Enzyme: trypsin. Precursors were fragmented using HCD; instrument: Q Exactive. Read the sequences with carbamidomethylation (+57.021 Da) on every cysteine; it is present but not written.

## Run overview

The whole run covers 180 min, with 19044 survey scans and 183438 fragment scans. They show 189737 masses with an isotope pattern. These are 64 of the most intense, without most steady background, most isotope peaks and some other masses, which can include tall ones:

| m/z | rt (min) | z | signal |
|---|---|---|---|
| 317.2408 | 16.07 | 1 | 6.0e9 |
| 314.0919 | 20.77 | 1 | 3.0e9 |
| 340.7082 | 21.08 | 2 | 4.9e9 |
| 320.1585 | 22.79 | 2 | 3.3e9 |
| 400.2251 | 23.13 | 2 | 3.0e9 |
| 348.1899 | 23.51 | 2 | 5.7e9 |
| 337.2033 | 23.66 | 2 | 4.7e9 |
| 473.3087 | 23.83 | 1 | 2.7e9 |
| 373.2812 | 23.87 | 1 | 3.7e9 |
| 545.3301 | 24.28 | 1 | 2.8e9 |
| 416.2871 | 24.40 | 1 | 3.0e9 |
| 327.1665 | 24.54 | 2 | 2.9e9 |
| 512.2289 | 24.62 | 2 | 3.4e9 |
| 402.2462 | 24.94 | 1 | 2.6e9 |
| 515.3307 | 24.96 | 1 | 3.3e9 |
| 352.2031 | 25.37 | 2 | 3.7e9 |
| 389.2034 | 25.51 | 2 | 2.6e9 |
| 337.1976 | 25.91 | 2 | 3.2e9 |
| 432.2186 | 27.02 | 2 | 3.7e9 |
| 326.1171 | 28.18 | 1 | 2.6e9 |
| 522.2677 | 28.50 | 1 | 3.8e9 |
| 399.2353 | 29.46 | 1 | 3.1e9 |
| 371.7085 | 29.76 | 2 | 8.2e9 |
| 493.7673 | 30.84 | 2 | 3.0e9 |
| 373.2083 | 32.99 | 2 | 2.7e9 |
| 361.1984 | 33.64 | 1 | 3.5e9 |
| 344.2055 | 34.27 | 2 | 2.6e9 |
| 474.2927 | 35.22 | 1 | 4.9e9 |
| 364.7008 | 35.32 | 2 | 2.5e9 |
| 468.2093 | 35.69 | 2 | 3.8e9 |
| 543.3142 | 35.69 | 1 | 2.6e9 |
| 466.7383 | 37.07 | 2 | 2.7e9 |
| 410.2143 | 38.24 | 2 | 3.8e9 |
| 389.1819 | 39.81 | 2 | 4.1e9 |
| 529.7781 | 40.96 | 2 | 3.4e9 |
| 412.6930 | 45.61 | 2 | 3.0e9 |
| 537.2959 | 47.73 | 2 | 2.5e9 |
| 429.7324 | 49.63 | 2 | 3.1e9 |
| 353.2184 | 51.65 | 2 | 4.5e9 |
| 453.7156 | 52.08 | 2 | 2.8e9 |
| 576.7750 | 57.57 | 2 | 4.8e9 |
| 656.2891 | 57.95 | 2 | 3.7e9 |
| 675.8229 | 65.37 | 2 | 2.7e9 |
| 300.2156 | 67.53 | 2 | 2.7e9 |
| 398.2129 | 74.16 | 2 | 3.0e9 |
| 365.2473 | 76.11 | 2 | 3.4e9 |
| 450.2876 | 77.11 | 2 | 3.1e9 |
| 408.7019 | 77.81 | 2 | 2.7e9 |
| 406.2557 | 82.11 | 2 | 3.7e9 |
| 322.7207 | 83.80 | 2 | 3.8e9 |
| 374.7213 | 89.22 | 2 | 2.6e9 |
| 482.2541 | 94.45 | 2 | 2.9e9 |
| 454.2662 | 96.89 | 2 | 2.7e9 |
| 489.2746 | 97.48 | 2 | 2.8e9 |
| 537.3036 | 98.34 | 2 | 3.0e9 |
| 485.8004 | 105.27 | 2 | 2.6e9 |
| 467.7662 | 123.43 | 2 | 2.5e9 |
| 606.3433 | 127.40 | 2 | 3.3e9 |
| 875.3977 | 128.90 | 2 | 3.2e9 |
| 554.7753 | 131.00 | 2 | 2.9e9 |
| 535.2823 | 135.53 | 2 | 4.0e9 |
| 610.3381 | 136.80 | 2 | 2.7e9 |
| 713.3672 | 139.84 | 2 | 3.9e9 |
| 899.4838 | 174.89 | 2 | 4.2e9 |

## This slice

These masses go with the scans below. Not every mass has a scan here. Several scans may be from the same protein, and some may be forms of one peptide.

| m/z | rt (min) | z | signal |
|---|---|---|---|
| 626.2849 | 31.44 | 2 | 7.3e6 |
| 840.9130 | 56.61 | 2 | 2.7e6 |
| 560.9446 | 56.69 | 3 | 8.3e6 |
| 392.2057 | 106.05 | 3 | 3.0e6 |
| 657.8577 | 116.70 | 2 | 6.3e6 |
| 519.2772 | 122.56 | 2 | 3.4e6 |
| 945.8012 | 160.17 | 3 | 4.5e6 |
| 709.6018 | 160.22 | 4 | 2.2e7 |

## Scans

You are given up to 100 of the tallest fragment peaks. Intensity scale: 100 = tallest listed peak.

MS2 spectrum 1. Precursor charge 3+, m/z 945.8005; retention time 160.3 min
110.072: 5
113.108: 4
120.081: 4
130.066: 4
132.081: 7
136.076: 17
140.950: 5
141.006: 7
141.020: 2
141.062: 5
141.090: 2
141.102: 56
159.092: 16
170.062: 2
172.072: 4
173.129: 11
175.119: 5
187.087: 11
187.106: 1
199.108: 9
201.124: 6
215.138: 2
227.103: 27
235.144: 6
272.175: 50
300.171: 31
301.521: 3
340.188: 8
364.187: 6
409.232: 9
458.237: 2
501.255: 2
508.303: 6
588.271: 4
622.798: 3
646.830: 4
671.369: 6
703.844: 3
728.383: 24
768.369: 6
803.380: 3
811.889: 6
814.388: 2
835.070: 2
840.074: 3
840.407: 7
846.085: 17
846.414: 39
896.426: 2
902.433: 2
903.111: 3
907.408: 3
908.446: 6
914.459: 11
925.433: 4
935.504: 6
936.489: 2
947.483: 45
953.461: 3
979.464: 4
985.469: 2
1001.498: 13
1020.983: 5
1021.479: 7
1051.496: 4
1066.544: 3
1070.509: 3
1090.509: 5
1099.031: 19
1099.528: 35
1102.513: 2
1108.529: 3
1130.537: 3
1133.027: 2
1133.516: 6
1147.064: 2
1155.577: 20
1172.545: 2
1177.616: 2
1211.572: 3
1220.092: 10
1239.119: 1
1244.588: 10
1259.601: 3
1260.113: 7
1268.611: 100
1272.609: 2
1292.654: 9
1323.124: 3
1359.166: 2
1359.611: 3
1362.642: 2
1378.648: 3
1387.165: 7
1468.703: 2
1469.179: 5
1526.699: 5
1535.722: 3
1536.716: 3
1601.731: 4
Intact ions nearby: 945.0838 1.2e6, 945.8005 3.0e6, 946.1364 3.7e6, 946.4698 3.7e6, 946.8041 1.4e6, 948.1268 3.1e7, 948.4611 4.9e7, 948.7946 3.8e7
Interpretation: IWPEIGVARPDELDNESWGYVHPR
ID confidence: almost certain
Protein: RETREG1-3/ARL6IP-like N-terminal reticulon-homology domain-containing protein (FAM134C, A0A3Q2UKZ0)
Peak assignments: 110.072 is imm. H; 136.076 is imm. Y; 159.092 is imm. W; 175.119 is y1; 199.108 is internal PE-CO; 227.103 is internal PE; 272.175 is y2; 300.171 is b2; 340.188 is internal PEI; 409.232 is y3; 501.255 is y8++; 508.303 is y4; 622.798 is y10++; 671.369 is y5; 728.383 is y6; 846.085 is y22+++; 846.414 is y22+++ isotope; 907.408 is y15++; 914.459 is y7; 985.469 is y16++; 1001.498 is y8; 1020.983 is y17++; 1021.479 is y17++ isotope; 1070.509 is y18++; 1090.509 is y19-NH3++; 1099.031 is y19++; 1099.528 is y19++ isotope; 1130.537 is y9; 1147.064 is y20-NH3++; 1155.577 is y20++; 1211.572 is y21-NH3++; 1220.092 is y21++; 1244.588 is y10; 1259.601 is y22-H2O++; 1260.113 is y22-NH3++; 1268.611 is y22++; 1359.611 is y11; 1601.731 is y13

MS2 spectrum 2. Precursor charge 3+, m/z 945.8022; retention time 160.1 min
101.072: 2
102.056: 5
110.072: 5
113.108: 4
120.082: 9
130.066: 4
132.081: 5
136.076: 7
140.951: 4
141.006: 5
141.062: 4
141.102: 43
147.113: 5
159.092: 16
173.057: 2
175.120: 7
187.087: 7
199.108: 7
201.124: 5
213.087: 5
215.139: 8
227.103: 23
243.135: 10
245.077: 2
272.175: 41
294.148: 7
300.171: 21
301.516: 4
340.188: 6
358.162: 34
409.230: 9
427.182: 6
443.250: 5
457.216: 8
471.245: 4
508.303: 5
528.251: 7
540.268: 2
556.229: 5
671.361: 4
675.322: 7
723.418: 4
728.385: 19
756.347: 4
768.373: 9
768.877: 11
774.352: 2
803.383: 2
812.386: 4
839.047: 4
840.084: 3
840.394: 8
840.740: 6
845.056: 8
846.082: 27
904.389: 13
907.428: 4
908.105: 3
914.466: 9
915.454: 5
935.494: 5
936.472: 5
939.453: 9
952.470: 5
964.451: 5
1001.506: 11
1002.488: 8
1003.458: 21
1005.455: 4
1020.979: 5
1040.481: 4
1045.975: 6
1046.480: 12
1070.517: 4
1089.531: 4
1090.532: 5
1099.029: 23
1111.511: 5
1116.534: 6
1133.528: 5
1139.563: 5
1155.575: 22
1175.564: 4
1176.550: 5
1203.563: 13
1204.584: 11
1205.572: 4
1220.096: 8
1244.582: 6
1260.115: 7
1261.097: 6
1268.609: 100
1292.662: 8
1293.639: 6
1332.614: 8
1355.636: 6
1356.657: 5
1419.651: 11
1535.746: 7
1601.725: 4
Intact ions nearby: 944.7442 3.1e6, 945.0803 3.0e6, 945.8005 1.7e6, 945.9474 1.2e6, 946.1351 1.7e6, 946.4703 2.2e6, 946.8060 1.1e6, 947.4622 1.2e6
The same precursor as scan 1 and at about the same time. The peaks in common include that scan's y15++, y17++, y18++, y19++, y20++, y21++, y22++ and y22+++.
Interpretation: IWPEIGVARPDELDNESWGYVHPR
ID confidence: almost certain
Protein: RETREG1-3/ARL6IP-like N-terminal reticulon-homology domain-containing protein (FAM134C, A0A3Q2UKZ0)
Peak assignments: 102.056 is imm. E; 110.072 is imm. H; 136.076 is imm. Y; 159.092 is imm. W; 175.120 is y1; 272.175 is y2; 300.171 is b2; 340.188 is internal PEI; 409.230 is y3; 508.303 is y4; 671.361 is y5; 728.385 is y6; 846.082 is y22+++; 907.428 is y15++; 908.105 is y23+++; 914.466 is y7; 952.470 is b17-H2O++; 1001.506 is y8; 1020.979 is y17++; 1045.975 is b18-NH3++; 1046.480 is b18-NH3++ isotope; 1070.517 is y18++; 1090.532 is y19-NH3++; 1099.029 is y19++; 1155.575 is y20++; 1205.572 is b21-NH3++; 1220.096 is y21++; 1244.582 is y10; 1260.115 is y22-NH3++; 1268.609 is y22++; 1601.725 is y13
Another precursor seems to contribute: LEDLSESIVNDFAYM(+15.99)K (2+, m/z 945.44): 147.113 is y1; 243.135 is b2; 294.148 is y2; 358.162 is b3; 457.216 is y3; 471.245 is b4; 528.251 is y4; 675.322 is y5; 774.352 is b7; 904.389 is y7; 1003.458 is y8; 1332.614 is y11; 1419.651 is y12

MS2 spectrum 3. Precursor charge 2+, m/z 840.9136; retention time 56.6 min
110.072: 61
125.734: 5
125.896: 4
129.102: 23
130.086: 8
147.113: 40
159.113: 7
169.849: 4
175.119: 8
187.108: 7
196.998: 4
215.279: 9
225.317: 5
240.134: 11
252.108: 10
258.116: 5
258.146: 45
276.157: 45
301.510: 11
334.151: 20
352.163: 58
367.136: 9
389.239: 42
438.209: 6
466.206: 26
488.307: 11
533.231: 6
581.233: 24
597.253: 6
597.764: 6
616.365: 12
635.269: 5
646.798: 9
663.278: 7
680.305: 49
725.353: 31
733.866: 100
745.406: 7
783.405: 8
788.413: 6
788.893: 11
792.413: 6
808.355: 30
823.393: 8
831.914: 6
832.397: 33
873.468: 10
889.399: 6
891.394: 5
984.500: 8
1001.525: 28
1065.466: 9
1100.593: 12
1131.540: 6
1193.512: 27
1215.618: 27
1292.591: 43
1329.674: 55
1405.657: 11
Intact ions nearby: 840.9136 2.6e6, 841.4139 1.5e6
Interpretation: DVHNDVQQEQVIEK
ID confidence: almost certain
Protein: Cell division cycle associated 2 (CDCA2, A0A3Q3AKP0)
Peak assignments: 110.072 is imm. H; 129.102 is y1-H2O; 130.086 is y1-NH3; 147.113 is y1; 187.108 is a2; 252.108 is internal HN; 258.146 is y2-H2O; 276.157 is y2; 334.151 is b3-H2O; 352.163 is b3; 367.136 is internal HND; 389.239 is y3; 438.209 is a4; 466.206 is b4; 488.307 is y4; 533.231 is b9++; 581.233 is b5; 597.253 is b10++; 616.365 is y5; 646.798 is b11++; 663.278 is b6-NH3; 680.305 is b6; 725.353 is y12-NH3++; 733.866 is y12++; 745.406 is y6; 783.405 is y13++; 808.355 is b7; 831.914 is precursor-H2O++; 832.397 is precursor-NH3++; 873.468 is y7; 984.500 is y8-NH3; 1001.525 is y8; 1065.466 is b9; 1100.593 is y9; 1193.512 is b10; 1215.618 is y10; 1292.591 is b11; 1329.674 is y11; 1405.657 is b12

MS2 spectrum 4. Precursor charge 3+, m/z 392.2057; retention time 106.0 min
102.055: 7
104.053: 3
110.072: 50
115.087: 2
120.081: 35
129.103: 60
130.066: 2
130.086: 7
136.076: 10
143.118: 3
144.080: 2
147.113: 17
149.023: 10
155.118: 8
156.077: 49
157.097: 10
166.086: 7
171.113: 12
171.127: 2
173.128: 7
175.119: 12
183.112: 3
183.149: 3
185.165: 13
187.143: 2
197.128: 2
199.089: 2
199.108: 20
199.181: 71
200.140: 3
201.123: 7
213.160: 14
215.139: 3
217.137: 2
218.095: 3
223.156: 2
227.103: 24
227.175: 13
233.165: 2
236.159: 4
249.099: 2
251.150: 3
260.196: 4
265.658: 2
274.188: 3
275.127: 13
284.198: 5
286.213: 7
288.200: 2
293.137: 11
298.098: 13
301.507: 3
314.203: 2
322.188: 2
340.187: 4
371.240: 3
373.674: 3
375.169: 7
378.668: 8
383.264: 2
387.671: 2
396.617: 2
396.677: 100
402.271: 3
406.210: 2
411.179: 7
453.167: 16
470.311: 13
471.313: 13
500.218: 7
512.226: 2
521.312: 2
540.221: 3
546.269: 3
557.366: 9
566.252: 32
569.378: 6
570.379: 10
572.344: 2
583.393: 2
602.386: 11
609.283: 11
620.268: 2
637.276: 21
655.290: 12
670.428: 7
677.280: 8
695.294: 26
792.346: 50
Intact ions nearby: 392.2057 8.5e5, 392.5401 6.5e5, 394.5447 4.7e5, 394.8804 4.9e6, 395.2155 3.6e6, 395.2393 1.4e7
Interpretation: LLGVPELCHH
ID confidence: almost certain
Protein: RETREG1-3/ARL6IP-like N-terminal reticulon-homology domain-containing protein (FAM134C, A0A3Q2UKZ0)
Peak assignments: 102.055 is imm. E; 110.072 is imm. H; 129.103 is internal GV-CO; 143.118 is internal LG-CO; 156.077 is y1; 157.097 is internal GV; 171.113 is internal LG; 197.128 is internal VP; 199.108 is internal PE-CO; 199.181 is a2; 227.103 is internal PE; 227.175 is b2; 275.127 is y2-H2O; 284.198 is b3; 293.137 is y2; 298.098 is internal CH; 340.187 is internal PEL; 383.264 is b4; 387.671 is y6-H2O++; 396.677 is y6++; 411.179 is internal LCH; 453.167 is y3; 500.218 is internal PELC; 540.221 is internal ELCH; 566.252 is y4; 637.276 is internal PELCH; 677.280 is y5-H2O; 695.294 is y5; 792.346 is y6

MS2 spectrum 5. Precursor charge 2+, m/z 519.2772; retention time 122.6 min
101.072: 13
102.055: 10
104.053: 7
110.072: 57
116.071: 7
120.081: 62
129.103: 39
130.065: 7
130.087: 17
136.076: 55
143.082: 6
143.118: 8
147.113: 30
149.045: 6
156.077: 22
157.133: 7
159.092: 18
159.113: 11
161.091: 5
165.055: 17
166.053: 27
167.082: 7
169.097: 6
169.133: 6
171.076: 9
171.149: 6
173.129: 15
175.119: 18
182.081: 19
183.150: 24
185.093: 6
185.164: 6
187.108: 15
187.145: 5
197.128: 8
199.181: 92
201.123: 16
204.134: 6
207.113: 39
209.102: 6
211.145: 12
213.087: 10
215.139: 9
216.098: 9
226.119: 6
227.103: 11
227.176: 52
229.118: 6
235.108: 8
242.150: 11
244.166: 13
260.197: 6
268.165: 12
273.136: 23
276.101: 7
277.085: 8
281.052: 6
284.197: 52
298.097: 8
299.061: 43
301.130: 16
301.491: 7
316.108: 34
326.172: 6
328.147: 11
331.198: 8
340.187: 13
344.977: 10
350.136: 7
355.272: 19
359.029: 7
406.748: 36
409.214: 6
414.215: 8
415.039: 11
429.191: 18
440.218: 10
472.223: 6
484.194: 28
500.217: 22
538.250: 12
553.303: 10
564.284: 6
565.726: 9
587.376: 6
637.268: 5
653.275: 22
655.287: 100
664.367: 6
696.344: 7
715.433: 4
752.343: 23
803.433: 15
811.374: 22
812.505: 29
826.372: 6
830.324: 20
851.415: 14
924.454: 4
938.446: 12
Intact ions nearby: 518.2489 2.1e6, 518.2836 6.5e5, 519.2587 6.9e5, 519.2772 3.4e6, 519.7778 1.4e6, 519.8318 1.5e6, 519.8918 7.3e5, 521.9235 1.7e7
Against scan 4, this peptide measures about 137.06 Da lighter. The peaks in common include scan 4's b2, b3 and y1. Shifted by that mass, divided by the ion's charge: that scan's y3 to 316.108 (y2 here), y4 to 429.191 (y3 here), y6 to 655.287 (y5 here), y6++ to 328.147 (y5++ here).
Interpretation: LLGVPELCH
ID confidence: almost certain
Protein: RETREG1-3/ARL6IP-like N-terminal reticulon-homology domain-containing protein (FAM134C, A0A3Q2UKZ0)
Peak assignments: 102.055 is imm. E; 110.072 is imm. H; 156.077 is y1; 199.181 is a2; 227.176 is b2; 284.197 is b3; 298.097 is y2-H2O; 316.108 is y2; 326.172 is internal VPE; 328.147 is y5++; 340.187 is internal PEL; 429.191 is y3; 500.217 is internal PELC; 655.287 is y5; 811.374 is y7; 924.454 is y8

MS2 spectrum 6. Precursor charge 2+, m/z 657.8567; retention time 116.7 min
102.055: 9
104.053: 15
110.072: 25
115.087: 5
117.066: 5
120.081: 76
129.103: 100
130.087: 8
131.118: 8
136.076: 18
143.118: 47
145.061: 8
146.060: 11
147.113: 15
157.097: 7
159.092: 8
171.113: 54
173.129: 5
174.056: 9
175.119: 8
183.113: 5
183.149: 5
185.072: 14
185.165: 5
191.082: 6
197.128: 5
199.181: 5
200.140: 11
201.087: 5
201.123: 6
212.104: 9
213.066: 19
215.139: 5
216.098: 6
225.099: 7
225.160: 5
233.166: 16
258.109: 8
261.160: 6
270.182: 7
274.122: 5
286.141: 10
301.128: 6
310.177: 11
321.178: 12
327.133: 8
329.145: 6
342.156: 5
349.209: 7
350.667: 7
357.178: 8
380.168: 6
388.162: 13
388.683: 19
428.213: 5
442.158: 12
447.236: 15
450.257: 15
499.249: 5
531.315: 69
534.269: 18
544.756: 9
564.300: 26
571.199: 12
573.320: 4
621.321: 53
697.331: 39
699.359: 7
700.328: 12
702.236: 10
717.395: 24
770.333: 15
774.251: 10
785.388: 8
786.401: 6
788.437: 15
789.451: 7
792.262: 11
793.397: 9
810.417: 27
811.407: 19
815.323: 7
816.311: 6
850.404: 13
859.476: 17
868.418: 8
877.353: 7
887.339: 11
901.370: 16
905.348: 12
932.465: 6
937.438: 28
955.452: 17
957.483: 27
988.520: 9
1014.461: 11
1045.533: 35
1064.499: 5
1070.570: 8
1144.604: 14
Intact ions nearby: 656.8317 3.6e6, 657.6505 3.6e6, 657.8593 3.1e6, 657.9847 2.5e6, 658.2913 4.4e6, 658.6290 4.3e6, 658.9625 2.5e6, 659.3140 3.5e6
Interpretation: AVVGEAAWPLSSK
ID confidence: almost certain
Protein: Cell division cycle associated 2 (CDCA2, A0A3Q3AKP0)
Peak assignments: 102.055 is imm. E; 129.103 is y1-H2O; 130.087 is y1-NH3; 143.118 is a2; 147.113 is y1; 159.092 is imm. W; 171.113 is b2; 258.109 is internal GEA; 270.182 is b3; 286.141 is internal VGE; 321.178 is y3; 329.145 is internal GEAA; 357.178 is internal VGEA; 531.315 is y5; 717.395 is y6; 788.437 is y7; 859.476 is y8; 988.520 is y9; 1045.533 is y10; 1144.604 is y11

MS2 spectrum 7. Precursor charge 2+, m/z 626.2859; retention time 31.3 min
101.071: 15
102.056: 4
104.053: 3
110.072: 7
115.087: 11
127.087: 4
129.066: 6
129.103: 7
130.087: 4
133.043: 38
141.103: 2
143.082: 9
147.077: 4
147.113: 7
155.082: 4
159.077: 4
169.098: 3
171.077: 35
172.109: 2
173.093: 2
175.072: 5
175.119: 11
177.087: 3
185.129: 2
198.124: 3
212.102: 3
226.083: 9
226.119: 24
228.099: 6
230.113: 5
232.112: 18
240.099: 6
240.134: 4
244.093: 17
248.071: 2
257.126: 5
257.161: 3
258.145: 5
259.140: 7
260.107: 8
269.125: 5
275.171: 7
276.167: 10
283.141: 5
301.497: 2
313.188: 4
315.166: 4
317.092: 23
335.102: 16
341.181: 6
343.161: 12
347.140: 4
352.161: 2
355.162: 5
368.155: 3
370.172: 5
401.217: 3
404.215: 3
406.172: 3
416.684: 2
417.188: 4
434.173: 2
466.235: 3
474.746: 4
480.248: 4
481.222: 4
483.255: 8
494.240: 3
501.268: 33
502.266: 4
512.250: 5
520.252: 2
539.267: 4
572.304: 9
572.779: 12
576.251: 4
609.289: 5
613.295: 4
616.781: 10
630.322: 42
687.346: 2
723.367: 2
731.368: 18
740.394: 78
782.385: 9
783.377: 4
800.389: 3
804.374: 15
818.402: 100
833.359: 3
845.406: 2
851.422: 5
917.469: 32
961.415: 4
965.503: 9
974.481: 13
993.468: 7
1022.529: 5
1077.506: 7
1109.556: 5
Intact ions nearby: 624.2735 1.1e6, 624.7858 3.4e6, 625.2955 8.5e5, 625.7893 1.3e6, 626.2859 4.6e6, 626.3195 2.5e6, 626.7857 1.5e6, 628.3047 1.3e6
Interpretation: SSCVSTPQETR
ID confidence: almost certain
Protein: Cell division cycle associated 2 (CDCA2, A0A3Q3AKP0)
Peak assignments: 101.071 is imm. Q; 102.056 is imm. E; 133.043 is imm. C(cam); 147.077 is a2; 175.072 is b2; 175.119 is y1; 259.140 is y2-NH3; 276.167 is y2; 317.092 is b3-H2O; 335.102 is b3; 347.140 is internal SCV; 355.162 is internal PQE; 434.173 is b4; 613.295 is y5-NH3; 630.322 is y5; 731.368 is y6; 800.389 is y7-H2O; 818.402 is y7; 917.469 is y8; 1077.506 is y9

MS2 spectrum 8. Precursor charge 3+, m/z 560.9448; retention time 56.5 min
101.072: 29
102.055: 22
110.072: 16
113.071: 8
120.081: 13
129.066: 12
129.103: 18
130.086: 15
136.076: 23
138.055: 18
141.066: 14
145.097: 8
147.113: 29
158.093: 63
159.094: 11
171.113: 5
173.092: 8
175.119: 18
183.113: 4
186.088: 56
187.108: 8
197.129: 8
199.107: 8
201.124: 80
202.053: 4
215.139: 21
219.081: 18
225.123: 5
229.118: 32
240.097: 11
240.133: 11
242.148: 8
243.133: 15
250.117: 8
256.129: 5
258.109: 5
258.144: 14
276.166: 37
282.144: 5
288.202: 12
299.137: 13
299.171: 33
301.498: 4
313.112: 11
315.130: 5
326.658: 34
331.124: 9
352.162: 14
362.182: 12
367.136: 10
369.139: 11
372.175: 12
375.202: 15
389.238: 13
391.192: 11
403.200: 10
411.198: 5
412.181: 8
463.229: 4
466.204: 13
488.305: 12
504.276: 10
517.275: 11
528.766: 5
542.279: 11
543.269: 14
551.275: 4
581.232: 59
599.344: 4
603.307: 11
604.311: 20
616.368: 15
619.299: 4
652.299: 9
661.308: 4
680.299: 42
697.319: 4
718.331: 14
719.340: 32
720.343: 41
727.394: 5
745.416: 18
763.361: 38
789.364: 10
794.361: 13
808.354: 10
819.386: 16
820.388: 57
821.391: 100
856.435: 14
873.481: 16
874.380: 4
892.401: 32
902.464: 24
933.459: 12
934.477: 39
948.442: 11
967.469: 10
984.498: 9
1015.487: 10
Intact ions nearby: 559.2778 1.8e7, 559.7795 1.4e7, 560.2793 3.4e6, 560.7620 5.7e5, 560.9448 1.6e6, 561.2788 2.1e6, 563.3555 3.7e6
The same neutral mass as scan 3, at another charge and at about the same time. The peaks in common include that scan's b6, b7, y1, y3, y4, y5, y6 and y7.
Interpretation: DVHNDVQQEQVIEK
ID confidence: almost certain
Protein: Cell division cycle associated 2 (CDCA2, A0A3Q3AKP0)
Peak assignments: 101.072 is imm. Q; 102.055 is imm. E; 110.072 is imm. H; 129.103 is y1-H2O; 130.086 is y1-NH3; 147.113 is y1; 187.108 is a2; 258.144 is y2-H2O; 352.162 is b3; 389.238 is y3; 466.204 is b4; 488.305 is y4; 581.232 is b5; 599.344 is y5-NH3; 616.368 is y5; 680.299 is b6; 727.394 is y6-H2O; 745.416 is y6; 808.354 is b7; 856.435 is y7-NH3; 873.481 is y7; 984.498 is y8-NH3

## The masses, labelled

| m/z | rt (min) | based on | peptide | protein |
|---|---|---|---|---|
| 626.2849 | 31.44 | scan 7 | SSCVSTPQETR | CDCA2 |
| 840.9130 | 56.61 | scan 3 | DVHNDVQQEQVIEK | CDCA2 |
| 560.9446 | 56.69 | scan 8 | DVHNDVQQEQVIEK | CDCA2 |
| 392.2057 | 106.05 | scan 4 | LLGVPELCHH | FAM134C |
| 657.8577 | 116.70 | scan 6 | AVVGEAAWPLSSK | CDCA2 |
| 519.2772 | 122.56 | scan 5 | LLGVPELCH | FAM134C |
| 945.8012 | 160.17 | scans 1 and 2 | IWPEIGVARPDELDNESWGYVHPR | FAM134C |
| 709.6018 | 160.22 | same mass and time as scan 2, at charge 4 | IWPEIGVARPDELDNESWGYVHPR | FAM134C |

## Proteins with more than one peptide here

- Scans 1, 2, 4 and 5: 3 peptides of RETREG1-3/ARL6IP-like N-terminal reticulon-homology domain-containing protein (FAM134C, A0A3Q2UKZ0). These scans cover residues 88-121 of its 435 residues.
- Scans 3, 6, 7 and 8: 3 peptides of Cell division cycle associated 2 (CDCA2, A0A3Q3AKP0). These scans cover residues 42-54, 545-558 and 824-834 of its 872 residues.